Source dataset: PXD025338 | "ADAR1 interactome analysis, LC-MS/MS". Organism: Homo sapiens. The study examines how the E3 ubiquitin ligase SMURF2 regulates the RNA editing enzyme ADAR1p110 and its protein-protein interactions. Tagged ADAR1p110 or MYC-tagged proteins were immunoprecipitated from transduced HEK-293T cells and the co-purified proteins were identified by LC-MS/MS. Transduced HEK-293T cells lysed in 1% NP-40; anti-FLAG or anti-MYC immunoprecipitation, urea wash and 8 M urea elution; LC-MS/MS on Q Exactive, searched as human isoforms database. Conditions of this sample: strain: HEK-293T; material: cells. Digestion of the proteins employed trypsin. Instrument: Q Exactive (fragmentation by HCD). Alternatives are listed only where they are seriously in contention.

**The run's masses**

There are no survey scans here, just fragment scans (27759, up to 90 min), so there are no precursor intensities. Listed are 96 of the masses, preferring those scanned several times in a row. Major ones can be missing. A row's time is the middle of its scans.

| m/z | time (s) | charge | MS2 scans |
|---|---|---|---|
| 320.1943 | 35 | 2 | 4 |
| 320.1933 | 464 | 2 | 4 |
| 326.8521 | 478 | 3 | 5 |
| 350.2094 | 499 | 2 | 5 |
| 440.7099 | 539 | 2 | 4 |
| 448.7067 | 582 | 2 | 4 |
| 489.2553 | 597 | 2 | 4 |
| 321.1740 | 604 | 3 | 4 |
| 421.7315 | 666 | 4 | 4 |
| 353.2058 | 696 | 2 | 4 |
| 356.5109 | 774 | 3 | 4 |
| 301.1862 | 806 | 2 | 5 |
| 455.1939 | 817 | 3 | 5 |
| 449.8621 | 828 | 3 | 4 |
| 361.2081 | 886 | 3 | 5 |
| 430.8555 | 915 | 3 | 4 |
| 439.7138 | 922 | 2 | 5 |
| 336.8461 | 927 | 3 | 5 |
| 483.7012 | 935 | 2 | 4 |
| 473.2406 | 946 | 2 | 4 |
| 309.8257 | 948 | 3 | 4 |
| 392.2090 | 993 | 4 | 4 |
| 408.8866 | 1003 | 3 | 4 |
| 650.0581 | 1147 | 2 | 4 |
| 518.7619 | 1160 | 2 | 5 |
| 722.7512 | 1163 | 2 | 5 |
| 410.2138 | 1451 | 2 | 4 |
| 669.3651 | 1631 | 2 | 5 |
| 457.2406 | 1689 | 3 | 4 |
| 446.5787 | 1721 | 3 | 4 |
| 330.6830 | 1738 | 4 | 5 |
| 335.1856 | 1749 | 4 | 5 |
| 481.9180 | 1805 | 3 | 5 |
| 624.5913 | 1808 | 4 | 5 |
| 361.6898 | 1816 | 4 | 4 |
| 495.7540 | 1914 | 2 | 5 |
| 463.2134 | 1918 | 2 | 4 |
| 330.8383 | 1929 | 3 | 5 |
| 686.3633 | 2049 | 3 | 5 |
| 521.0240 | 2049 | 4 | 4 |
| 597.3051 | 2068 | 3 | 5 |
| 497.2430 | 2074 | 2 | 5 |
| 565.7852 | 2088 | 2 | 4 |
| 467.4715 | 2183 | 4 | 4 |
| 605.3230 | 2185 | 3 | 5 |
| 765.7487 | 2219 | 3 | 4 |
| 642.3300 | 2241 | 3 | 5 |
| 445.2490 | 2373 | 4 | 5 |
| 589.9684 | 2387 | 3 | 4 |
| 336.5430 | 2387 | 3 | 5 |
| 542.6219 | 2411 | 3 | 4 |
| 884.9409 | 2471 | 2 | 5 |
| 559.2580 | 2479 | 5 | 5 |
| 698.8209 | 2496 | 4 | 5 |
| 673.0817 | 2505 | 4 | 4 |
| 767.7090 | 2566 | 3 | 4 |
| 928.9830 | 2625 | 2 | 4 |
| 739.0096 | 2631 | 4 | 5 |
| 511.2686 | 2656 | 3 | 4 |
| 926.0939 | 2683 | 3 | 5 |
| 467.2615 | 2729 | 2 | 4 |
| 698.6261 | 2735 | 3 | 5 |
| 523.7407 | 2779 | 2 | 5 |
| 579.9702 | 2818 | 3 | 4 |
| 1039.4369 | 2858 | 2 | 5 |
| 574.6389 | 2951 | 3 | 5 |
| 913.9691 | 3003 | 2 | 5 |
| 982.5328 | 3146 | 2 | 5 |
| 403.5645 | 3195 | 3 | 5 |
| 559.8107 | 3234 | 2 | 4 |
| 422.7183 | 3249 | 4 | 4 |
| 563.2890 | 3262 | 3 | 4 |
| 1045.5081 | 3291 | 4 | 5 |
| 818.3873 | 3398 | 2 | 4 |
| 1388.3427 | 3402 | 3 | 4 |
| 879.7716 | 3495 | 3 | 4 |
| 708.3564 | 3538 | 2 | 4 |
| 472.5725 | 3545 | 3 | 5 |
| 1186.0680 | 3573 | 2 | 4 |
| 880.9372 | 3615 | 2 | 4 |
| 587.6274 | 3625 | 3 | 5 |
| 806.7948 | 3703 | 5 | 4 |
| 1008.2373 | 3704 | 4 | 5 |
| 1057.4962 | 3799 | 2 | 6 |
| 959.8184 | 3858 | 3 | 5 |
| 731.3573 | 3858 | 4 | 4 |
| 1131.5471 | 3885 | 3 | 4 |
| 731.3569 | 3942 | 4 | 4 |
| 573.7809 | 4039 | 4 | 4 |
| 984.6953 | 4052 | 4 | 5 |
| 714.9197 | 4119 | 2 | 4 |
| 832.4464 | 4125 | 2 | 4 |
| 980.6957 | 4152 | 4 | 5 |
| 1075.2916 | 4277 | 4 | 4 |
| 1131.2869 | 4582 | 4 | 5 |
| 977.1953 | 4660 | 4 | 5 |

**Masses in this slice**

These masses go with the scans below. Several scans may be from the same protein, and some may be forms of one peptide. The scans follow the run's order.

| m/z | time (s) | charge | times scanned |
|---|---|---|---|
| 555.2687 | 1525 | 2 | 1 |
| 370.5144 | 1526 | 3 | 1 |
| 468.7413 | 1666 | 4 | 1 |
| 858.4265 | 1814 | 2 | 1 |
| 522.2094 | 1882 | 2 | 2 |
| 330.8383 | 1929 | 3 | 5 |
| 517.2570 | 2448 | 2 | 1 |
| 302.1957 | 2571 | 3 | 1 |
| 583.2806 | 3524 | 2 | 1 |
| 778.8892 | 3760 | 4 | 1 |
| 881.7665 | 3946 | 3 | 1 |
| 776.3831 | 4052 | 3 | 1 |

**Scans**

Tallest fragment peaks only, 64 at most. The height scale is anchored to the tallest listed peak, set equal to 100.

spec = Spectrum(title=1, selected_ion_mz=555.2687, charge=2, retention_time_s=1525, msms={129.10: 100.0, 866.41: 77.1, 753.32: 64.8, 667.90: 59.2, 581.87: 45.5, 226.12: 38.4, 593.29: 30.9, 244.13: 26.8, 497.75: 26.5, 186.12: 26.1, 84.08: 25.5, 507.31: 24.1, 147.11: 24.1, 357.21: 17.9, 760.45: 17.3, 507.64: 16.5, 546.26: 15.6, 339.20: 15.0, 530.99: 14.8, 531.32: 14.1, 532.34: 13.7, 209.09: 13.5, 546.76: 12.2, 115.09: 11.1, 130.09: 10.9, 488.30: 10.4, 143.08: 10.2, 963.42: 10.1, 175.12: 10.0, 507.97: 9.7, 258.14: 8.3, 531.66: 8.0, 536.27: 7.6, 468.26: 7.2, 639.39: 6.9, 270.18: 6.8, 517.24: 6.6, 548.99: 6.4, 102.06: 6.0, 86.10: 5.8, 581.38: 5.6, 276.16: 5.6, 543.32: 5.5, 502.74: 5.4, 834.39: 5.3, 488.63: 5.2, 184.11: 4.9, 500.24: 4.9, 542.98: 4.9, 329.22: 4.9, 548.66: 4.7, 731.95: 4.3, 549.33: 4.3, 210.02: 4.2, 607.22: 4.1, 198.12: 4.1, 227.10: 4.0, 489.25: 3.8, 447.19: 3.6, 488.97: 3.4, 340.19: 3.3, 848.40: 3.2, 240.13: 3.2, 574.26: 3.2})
Potential peptides:
1) DKLC(cam)GPYEK	99%
Peak annotations:
  147.11 y1
  276.16 y2
  536.27 y4
  593.29 y5
  753.32 y6
  866.41 y7
  497.75 y8++
  244.13 b2
  357.21 b3
  517.24 b4
  574.26 b5
  834.39 b7
  963.42 b8
  129.10 y1-H2O
  130.09 y1-NH3
  258.14 y2-H2O
  848.40 y7-H2O
  489.25 y8-NH3++
  226.12 b2-H2O
  227.10 b2-NH3
  339.20 b3-H2O
  340.19 b3-NH3
  329.22 a3
  546.26 p-H2O++
  546.76 p-NH3++
  447.19 int. GPYE
  84.08 imm. K-NH3
  86.10 imm. L/I
  102.06 imm. E

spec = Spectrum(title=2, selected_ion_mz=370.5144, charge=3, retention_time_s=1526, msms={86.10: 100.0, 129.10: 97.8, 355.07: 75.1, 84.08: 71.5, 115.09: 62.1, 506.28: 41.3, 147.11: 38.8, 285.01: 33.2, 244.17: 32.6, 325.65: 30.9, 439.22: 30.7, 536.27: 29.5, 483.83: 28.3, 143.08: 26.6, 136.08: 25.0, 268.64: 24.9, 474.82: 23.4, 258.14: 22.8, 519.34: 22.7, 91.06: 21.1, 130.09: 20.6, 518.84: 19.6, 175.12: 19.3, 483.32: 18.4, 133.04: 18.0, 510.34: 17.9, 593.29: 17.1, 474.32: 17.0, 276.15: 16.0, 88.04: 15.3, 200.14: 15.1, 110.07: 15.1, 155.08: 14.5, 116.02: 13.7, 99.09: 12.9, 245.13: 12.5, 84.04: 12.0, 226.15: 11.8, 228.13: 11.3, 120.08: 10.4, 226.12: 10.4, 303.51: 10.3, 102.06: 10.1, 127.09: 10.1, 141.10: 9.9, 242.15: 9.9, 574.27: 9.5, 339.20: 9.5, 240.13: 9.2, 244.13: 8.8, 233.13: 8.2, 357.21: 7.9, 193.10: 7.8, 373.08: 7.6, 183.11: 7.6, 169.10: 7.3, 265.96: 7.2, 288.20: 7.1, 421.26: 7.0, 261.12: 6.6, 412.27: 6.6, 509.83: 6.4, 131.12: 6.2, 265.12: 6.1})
The same neutral mass as scan 1, in a different charge state and at about the same time. Shared peaks include that scan's b2, b3, b5, y1, y2, y4 and y5.
Potential peptides:
1) DKLC(cam)GPYEK	99%
Peak annotations:
  147.11 y1
  276.15 y2
  439.22 y3
  536.27 y4
  268.64 y4++
  593.29 y5
  244.13 b2
  357.21 b3
  574.27 b5
  129.10 y1-H2O
  130.09 y1-NH3
  258.14 y2-H2O
  226.12 b2-H2O
  339.20 b3-H2O
  88.04 a1
  84.04 imm. E-H2O
  84.08 imm. K-NH3
  86.10 imm. L/I
  102.06 imm. E
  133.04 imm. C(cam)
  136.08 imm. Y

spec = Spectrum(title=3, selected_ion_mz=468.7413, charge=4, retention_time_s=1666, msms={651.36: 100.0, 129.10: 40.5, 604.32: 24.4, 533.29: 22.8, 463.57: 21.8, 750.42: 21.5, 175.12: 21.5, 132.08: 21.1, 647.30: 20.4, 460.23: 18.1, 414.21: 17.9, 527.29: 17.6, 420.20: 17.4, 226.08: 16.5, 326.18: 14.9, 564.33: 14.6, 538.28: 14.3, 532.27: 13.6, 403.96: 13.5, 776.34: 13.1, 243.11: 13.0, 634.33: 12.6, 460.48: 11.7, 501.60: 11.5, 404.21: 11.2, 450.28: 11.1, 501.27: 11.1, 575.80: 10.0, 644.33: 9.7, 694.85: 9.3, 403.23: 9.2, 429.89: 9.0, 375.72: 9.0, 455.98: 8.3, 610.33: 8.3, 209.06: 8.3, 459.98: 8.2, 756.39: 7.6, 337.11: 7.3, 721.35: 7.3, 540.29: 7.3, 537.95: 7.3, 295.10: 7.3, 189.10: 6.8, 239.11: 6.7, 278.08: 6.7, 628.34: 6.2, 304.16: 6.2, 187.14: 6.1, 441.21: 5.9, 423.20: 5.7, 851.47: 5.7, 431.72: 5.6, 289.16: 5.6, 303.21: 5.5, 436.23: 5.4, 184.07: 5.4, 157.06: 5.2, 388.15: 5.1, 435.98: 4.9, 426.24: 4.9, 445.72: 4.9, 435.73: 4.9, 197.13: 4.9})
Potential peptides:
1) NQQITHANNTVSNFKR	99%
Peak annotations:
  175.12 y1
  303.21 y2
  450.28 y3
  564.33 y4
  651.36 y5
  326.18 y5++
  750.42 y6
  375.72 y6++
  851.47 y7
  426.24 y7++
  540.29 y9++
  575.80 y10++
  644.33 y11++
  429.89 y11+++
  694.85 y12++
  463.57 y12+++
  501.27 y13+++
  243.11 b2
  634.33 y5-NH3
  226.08 b2-NH3
  239.11 int. TH
  501.60 y13+++ M+1
Probably co-isolated: RAGELTEDEVER (3+, m/z 468.56): y2 304.16, y3 403.23, b4 414.21, b5 527.29, y4 532.27, b6 628.34, y5 647.30, y6 776.34

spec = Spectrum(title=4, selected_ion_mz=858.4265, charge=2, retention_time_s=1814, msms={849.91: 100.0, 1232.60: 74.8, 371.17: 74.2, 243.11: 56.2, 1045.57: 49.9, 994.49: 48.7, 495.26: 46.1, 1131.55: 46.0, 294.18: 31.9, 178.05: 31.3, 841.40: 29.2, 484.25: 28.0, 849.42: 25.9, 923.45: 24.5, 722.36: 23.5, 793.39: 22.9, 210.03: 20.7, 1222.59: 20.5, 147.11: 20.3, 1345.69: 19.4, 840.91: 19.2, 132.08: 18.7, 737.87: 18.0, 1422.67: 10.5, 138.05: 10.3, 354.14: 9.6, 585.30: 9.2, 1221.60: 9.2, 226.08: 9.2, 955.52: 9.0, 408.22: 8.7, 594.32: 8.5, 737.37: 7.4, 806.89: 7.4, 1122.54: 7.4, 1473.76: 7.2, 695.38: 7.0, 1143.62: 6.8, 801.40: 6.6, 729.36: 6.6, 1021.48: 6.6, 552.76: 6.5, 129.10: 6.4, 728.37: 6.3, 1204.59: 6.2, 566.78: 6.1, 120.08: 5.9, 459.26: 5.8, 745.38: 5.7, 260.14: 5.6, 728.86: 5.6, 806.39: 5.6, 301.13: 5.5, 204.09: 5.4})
Relative to scan 3, the neutral mass is about 156.10 Da lighter. The peaks in common include that scan's b2. Moved by the same mass: that scan's y2 to 147.11 (y1 here), y3 to 294.18 (y2 here), y4 to 408.22 (y3 here), y5 to 495.26 (y4 here), y6 to 594.32 (y5 here).
Potential peptides:
1) NQQITHANNTVSNFK	99%
Peak annotations:
  147.11 y1
  294.18 y2
  408.22 y3
  495.26 y4
  594.32 y5
  695.38 y6
  923.45 y8
  994.49 y9
  1131.55 y10
  1232.60 y11
  1345.69 y12
  1473.76 y13
  737.37 y13++
  801.40 y14++
  243.11 b2
  371.17 b3
  484.25 b4
  585.30 b5
  722.36 b6
  793.39 b7
  1021.48 b9
  1122.54 b10
  1221.60 b11
  1422.67 b13
  129.10 y1-H2O
  728.37 y13-H2O++
  728.86 y13-NH3++
  226.08 b2-NH3
  354.14 b3-NH3
  552.76 b10-H2O++
  849.42 p-H2O++
  849.91 p-NH3++
  120.08 imm. F
  729.36 y13-NH3++ M+1

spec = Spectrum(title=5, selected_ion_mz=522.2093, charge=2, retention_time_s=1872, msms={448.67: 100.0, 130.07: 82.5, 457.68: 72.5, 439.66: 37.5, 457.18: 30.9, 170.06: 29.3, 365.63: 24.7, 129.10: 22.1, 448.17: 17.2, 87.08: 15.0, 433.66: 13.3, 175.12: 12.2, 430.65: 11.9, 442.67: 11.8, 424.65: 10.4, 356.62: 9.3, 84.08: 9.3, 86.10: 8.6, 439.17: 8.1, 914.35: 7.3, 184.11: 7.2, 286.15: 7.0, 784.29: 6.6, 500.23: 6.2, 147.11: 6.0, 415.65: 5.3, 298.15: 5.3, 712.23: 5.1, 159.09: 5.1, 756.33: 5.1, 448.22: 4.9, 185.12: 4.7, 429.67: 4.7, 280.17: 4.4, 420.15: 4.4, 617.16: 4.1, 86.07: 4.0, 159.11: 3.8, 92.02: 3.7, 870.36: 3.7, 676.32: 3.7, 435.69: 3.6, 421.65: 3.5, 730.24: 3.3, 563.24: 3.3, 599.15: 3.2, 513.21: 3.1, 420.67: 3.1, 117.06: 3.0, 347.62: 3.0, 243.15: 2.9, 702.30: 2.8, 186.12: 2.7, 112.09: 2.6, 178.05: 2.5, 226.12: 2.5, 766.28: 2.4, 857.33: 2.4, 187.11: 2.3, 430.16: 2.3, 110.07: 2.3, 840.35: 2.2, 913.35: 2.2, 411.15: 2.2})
Potential peptides: no confident match

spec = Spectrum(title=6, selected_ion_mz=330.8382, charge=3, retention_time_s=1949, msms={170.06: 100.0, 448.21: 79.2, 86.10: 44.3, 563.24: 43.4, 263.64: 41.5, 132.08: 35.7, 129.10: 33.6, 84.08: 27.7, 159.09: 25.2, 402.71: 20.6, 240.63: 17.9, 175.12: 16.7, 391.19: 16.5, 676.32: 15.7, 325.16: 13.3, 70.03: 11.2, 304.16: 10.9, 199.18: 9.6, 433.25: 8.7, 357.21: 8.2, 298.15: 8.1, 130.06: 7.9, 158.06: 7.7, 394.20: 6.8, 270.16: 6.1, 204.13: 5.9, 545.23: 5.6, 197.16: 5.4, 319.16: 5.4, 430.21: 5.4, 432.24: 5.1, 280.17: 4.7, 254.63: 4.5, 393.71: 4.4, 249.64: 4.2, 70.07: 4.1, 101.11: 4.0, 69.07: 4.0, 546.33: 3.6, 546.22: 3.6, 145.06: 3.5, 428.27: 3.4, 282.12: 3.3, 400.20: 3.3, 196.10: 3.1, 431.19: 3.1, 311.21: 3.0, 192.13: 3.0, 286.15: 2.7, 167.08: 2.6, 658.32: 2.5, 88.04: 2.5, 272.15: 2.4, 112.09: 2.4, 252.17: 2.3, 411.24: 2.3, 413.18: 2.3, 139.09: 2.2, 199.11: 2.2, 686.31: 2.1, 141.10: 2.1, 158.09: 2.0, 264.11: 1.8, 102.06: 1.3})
Potential peptides:
1) WKIDGSER	99%
Peak annotations:
  175.12 y1
  304.16 y2
  391.19 y3
  196.10 y3++
  448.21 y4
  563.24 y5
  282.12 y5++
  676.32 y6
  402.71 y7++
  158.09 b2++
  428.27 b3
  272.15 b4++
  286.15 y2-H2O
  430.21 y4-H2O
  431.19 y4-NH3
  545.23 y5-H2O
  546.22 y5-NH3
  658.32 y6-H2O
  393.71 y7-H2O++
  394.20 y7-NH3++
  298.15 b2-NH3
  411.24 b3-NH3
  263.64 b4-NH3++
  325.16 p-NH3+++
  145.06 int. GS
  357.21 int. KID
  84.08 imm. K-NH3
  86.10 imm. L/I
  88.04 imm. D
  101.11 imm. K
  102.06 imm. E
  112.09 imm. R-NH3
  159.09 imm. W

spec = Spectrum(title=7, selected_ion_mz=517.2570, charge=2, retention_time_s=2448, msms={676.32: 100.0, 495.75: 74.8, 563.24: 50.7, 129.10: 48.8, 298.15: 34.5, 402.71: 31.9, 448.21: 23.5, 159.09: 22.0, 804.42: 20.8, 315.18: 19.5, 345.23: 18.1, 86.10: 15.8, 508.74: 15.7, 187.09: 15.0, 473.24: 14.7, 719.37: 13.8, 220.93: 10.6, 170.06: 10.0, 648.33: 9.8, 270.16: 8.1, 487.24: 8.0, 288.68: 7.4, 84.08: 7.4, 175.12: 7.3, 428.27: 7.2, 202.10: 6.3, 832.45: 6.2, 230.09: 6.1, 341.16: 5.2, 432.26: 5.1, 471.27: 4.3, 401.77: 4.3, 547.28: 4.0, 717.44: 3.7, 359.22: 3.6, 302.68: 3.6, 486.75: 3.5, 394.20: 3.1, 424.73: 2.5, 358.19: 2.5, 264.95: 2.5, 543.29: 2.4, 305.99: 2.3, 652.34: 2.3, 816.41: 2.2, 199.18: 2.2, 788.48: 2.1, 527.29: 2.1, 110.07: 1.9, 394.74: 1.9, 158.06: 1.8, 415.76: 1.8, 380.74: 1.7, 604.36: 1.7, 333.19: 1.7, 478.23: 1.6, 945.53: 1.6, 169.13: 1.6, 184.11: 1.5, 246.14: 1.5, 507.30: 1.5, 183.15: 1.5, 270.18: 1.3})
Against scan 6, the neutral mass is about 43.01 Da heavier. Shared peaks include that scan's y1, y4, y5, y6 and y7++. Shifted by that mass: that scan's b3 to 471.27.
Potential peptides:
1) (carb)-WKIDGSER	85%
2) something else	15%
Peak annotations:
  175.12 y1
  448.21 y4
  563.24 y5
  676.32 y6
  804.42 y7
  402.71 y7++
  230.09 b1
  358.19 b2
  471.27 b3
  394.20 y7-NH3++
  341.16 b2-NH3
  202.10 a1
  508.74 p-NH3++
  84.08 imm. K-NH3
  86.10 imm. L/I
  159.09 imm. W

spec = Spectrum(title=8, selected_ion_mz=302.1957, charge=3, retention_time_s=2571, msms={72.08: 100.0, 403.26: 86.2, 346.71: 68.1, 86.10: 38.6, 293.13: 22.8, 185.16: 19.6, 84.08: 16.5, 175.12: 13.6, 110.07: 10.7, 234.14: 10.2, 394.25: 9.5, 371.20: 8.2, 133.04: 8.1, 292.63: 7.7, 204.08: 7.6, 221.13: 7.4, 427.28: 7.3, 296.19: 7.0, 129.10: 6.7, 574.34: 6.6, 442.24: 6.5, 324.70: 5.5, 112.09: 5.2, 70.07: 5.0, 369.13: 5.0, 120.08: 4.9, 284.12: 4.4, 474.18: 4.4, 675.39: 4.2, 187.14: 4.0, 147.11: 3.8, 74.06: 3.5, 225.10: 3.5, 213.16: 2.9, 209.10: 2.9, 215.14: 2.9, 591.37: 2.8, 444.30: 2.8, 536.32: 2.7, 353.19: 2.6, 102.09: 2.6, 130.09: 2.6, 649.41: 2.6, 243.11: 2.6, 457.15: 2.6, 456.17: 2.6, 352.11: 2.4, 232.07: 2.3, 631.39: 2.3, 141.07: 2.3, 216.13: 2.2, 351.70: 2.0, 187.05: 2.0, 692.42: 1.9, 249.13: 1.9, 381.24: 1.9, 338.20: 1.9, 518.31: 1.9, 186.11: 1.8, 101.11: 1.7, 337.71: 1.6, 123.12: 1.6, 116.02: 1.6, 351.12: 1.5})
Potential peptides:
1) VLTFLRR	99%
Peak annotations:
  175.12 y1
  444.30 y3
  591.37 y4
  296.19 y4++
  692.42 y5
  346.71 y5++
  403.26 y6++
  213.16 b2
  427.28 y3-NH3
  574.34 y4-NH3
  675.39 y5-NH3
  337.71 y5-H2O++
  338.20 y5-NH3++
  394.25 y6-H2O++
  185.16 a2
  187.14 int. LT-CO
  215.14 int. LT
  221.13 int. TF-CO
  249.13 int. TF
  518.31 int. TFLR
  72.08 imm. V
  74.06 imm. T
  86.10 imm. L/I
  112.09 imm. R-NH3
  120.08 imm. F

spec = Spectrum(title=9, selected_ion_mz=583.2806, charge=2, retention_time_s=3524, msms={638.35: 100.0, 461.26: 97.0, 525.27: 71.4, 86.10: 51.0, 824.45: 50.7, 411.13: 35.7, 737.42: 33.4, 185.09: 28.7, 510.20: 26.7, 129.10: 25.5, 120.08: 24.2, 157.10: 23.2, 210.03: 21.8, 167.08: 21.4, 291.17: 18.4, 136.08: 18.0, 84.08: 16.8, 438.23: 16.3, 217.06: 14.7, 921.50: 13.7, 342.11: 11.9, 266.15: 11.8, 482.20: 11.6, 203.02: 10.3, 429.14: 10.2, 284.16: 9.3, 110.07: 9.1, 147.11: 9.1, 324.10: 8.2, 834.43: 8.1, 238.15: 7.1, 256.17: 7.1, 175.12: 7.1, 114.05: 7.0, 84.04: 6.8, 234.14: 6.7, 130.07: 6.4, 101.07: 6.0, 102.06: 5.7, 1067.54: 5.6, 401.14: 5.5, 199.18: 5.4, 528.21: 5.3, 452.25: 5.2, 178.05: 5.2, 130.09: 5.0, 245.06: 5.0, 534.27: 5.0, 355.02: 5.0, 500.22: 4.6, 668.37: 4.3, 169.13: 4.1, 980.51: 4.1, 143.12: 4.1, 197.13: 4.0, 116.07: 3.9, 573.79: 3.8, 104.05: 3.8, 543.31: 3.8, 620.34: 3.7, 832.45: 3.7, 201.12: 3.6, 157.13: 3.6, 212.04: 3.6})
Potential peptides:
1) C(pyrocam)TPSVISFGSK	75%
2) something else	25%
Peak annotations:
  147.11 y1
  234.14 y2
  291.17 y3
  438.23 y4
  525.27 y5
  638.35 y6
  737.42 y7
  824.45 y8
  921.50 y9
  461.26 y9++
  245.06 b2
  342.11 b3
  429.14 b4
  528.21 b5
  129.10 y1-H2O
  130.09 y1-NH3
  620.34 y6-H2O
  452.25 y9-H2O++
  324.10 b3-H2O
  411.13 b4-H2O
  510.20 b5-H2O
  217.06 a2
  401.14 a4
  500.22 a5
  157.10 int. PS-CO
  167.08 int. PS-H2O
  185.09 int. PS
  201.12 int. IS
  266.15 int. PSV-H2O
  284.16 int. PSV
  84.08 imm. K-NH3
  86.10 imm. L/I
  120.08 imm. F

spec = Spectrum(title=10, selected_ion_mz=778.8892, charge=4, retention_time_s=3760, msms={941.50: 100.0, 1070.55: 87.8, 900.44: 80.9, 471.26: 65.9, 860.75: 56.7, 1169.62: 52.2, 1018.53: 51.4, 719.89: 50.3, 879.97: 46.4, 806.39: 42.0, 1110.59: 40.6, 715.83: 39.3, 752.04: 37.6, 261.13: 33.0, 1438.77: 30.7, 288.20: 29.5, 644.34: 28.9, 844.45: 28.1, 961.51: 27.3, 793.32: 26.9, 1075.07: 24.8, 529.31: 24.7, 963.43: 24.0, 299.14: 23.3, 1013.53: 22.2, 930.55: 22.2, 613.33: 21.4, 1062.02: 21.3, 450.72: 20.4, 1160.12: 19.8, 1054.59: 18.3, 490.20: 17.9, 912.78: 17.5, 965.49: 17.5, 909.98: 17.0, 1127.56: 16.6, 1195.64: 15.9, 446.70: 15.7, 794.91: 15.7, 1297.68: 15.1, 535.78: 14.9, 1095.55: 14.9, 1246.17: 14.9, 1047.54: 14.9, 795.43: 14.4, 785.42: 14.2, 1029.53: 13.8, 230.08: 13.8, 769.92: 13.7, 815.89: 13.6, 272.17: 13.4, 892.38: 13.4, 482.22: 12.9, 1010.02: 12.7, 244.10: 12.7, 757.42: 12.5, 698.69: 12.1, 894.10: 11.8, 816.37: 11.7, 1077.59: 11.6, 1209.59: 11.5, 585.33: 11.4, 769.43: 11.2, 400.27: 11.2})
Potential peptides:
1) LM(ox)NDMTAVALNYGIYKQDLPSLDEKPR isolated at M+1	99%
Peak annotations:
  272.17 y2
  400.27 y3
  529.31 y4
  644.34 y5
  757.42 y6
  844.45 y7
  941.50 y8
  471.26 y8++
  1054.59 y9
  1169.62 y10
  1297.68 y11
  794.91 y13++
  879.97 y15++
  961.51 y16++
  1018.53 y17++
  1075.07 y18++
  1110.59 y19++
  1160.12 y20++
  1195.64 y21++
  1246.17 y22++
  261.13 b2
  490.20 b4
  793.32 b7
  963.43 b9
  1010.02 y17-NH3++
  230.08 int. ND

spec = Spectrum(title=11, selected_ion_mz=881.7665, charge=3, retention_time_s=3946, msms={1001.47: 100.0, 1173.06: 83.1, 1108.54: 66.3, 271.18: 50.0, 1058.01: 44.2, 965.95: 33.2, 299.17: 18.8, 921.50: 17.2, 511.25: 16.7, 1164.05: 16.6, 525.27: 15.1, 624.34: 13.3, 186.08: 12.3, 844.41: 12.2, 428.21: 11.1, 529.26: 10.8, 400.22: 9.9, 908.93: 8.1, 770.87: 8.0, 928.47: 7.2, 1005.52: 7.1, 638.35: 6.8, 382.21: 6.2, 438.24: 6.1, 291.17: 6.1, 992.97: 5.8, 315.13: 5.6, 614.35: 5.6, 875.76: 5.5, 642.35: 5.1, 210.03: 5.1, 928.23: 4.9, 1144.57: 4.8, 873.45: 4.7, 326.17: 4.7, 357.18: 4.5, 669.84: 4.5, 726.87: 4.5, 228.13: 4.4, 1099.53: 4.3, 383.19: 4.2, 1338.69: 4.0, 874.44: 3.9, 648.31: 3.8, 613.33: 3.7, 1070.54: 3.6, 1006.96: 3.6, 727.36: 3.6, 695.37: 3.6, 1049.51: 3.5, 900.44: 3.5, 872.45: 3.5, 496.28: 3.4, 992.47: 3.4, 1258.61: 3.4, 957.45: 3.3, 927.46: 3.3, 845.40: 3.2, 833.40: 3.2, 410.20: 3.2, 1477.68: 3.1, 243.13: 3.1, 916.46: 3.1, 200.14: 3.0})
Potential peptides:
1) AGGIETIANEFSDRC(cam)TPSVISFGSK	99%
Peak annotations:
  291.17 y3
  438.24 y4
  525.27 y5
  638.35 y6
  921.50 y9
  1338.69 y12
  669.84 y12++
  727.36 y13++
  770.87 y14++
  844.41 y15++
  908.93 y16++
  965.95 y17++
  1001.47 y18++
  1058.01 y19++
  1108.54 y20++
  1173.06 y21++
  299.17 b4
  428.21 b5
  529.26 b6
  642.35 b7
  1005.52 y10-NH3
  992.47 y18-H2O++
  992.97 y18-NH3++
  1049.51 y19-NH3++
  1099.53 y20-H2O++
  1164.05 y21-H2O++
  410.20 b5-H2O
  511.25 b6-H2O
  624.34 b7-H2O
  695.37 b8-H2O
  271.18 a4
  400.22 a5
  614.35 a7
  875.76 p-H2O+++
  228.13 int. GGI
  243.13 int. IE
  315.13 int. ANE
  357.18 int. GGIE

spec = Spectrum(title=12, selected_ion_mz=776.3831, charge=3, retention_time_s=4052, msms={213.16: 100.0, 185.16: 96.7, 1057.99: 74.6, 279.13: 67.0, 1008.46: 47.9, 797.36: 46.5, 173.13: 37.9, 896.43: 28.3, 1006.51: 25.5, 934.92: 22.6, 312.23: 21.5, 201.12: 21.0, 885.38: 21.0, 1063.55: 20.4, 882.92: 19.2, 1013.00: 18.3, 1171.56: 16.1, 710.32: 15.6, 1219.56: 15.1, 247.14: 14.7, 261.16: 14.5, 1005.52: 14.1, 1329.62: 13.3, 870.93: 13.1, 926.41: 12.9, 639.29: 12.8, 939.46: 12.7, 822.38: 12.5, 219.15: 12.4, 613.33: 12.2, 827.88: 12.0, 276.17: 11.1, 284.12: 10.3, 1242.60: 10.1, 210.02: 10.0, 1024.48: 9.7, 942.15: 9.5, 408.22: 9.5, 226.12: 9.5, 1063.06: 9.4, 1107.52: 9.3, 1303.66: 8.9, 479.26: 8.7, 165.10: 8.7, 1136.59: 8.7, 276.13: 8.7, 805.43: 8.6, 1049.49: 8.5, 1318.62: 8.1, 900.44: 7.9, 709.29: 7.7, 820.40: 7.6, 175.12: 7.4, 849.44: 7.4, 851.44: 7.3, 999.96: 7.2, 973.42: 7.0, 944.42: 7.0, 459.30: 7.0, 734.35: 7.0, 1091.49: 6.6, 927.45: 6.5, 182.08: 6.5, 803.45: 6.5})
Potential peptides:
1) IVVFVDMGHSAFQVSAC(cam)AFNK	99%
Peak annotations:
  261.16 y2
  408.22 y3
  479.26 y4
  639.29 y5
  710.32 y6
  797.36 y7
  896.43 y8
  1024.48 y9
  1171.56 y10
  1242.60 y11
  1329.62 y12
  827.88 y15++
  885.38 y16++
  934.92 y17++
  1008.46 y18++
  1057.99 y19++
  1107.52 y20++
  213.16 b2
  312.23 b3
  459.30 b4
  1303.66 b12
  926.41 y17-NH3++
  999.96 y18-NH3++
  1049.49 y19-NH3++
  185.16 a2
  219.15 int. VF-CO
  247.14 int. VF
  276.13 int. FQ

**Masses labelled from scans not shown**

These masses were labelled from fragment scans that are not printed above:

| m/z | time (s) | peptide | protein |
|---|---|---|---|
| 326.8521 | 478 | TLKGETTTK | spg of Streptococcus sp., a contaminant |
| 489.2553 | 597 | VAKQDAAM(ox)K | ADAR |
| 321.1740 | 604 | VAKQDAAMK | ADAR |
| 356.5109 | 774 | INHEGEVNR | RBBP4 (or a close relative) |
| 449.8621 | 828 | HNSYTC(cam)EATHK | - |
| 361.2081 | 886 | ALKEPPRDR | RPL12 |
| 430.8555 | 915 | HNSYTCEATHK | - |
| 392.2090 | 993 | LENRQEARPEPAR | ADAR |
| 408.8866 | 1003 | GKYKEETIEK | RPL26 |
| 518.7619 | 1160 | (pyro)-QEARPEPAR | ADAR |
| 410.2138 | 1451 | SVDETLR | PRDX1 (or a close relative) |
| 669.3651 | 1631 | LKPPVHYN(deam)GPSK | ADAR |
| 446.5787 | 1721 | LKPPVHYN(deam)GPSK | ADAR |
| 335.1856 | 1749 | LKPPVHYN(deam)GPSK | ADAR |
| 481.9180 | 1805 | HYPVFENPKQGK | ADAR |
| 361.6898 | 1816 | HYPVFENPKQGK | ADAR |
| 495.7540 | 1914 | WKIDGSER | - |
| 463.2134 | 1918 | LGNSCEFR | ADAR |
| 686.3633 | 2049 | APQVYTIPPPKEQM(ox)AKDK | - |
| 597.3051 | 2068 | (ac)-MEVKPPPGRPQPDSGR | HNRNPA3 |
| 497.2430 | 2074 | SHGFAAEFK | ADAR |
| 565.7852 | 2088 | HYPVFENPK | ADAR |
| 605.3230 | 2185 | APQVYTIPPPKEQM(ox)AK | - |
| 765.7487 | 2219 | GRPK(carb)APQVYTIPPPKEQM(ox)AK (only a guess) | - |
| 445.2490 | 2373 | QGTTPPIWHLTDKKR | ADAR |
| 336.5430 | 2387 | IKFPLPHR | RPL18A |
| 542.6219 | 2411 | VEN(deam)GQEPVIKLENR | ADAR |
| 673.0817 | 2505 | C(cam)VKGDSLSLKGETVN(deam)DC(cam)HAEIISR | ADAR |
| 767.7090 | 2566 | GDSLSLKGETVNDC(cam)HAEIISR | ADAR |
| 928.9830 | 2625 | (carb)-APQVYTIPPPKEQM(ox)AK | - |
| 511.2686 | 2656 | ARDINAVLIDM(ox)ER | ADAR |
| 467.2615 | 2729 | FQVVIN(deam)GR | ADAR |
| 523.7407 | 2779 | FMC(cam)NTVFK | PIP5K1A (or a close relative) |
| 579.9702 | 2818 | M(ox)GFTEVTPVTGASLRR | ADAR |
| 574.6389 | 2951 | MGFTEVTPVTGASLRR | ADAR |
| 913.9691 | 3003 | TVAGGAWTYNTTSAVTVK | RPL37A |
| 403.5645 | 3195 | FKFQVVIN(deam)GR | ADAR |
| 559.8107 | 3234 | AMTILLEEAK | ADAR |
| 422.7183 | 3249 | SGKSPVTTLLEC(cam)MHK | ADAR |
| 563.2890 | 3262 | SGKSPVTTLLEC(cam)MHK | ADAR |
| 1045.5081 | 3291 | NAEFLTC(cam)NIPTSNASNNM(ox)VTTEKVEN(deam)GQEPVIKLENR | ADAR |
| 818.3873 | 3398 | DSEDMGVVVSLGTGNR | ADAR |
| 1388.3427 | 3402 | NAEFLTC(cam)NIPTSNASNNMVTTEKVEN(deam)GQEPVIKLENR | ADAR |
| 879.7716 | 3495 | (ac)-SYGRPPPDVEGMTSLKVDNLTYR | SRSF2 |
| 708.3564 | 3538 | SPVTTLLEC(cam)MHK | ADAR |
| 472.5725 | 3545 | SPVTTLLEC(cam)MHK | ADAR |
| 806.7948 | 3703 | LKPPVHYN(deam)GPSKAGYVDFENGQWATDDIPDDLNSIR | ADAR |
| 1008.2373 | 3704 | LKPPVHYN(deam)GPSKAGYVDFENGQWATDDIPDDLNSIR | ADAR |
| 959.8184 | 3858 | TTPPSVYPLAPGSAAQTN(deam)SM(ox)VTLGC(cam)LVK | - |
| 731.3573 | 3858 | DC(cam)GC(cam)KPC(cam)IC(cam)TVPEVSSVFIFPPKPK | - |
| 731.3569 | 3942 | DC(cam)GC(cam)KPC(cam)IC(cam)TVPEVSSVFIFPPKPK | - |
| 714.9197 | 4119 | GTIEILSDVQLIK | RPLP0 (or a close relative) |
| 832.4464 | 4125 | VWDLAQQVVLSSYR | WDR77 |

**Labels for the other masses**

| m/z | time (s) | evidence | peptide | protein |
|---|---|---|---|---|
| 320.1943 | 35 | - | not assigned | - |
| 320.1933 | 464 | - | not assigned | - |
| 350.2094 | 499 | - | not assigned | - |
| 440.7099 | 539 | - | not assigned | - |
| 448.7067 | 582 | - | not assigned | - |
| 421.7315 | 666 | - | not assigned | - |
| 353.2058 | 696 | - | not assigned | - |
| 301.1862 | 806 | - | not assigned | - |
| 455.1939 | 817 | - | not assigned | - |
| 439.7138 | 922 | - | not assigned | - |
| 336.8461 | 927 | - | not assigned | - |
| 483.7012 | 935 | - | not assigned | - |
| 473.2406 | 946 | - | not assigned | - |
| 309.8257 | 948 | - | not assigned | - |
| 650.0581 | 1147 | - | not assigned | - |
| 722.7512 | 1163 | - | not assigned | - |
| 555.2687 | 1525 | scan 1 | DKLC(cam)GPYEK | HSPH1 |
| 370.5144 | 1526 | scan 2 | DKLC(cam)GPYEK | HSPH1 |
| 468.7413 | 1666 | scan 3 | NQQITHANNTVSNFKR | HSPH1 |
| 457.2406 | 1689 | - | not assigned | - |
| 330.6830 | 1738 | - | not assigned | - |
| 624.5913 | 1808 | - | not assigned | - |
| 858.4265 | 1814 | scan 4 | NQQITHANNTVSNFK | HSPH1 |
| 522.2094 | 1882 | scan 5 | not assigned | - |
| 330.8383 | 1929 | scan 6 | WKIDGSER | - |
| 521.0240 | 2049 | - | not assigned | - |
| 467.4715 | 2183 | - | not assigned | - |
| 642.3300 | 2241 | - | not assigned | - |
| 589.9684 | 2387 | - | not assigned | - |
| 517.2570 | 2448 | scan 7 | (carb)-WKIDGSER | - |
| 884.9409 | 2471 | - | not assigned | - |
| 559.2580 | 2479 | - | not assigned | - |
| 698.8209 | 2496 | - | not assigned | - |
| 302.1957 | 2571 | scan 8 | VLTFLRR | HSPH1 |
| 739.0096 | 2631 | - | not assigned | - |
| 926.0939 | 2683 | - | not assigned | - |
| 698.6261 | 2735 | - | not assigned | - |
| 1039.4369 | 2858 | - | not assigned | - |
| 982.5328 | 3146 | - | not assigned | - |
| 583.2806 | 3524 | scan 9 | C(pyrocam)TPSVISFGSK (uncertain) | HSPH1, if the peptide is right |
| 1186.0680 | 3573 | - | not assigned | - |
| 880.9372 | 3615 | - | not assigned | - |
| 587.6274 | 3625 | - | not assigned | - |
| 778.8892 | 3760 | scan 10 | LM(ox)NDMTAVALNYGIYKQDLPSLDEKPR isolated at M+1 | HSPH1 |
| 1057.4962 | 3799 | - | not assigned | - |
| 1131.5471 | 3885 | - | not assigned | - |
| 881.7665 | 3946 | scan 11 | AGGIETIANEFSDRC(cam)TPSVISFGSK | HSPH1 |
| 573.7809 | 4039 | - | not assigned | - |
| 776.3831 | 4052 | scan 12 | IVVFVDMGHSAFQVSAC(cam)AFNK | HSPH1 |
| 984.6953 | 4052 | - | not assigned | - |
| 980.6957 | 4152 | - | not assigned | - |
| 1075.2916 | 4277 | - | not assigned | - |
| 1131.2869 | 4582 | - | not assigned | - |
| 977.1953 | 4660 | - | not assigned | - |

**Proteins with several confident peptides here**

- Scans 1, 2, 3, 4, 8, 10, 11 and 12: 7 peptides of Heat shock protein 105 kDa (HSPH1, Q92598). These scans cover residues 20-44, 54-69, 170-217, 431-437 and 647-655 of its 858 residues. Scan 9 may belong here too.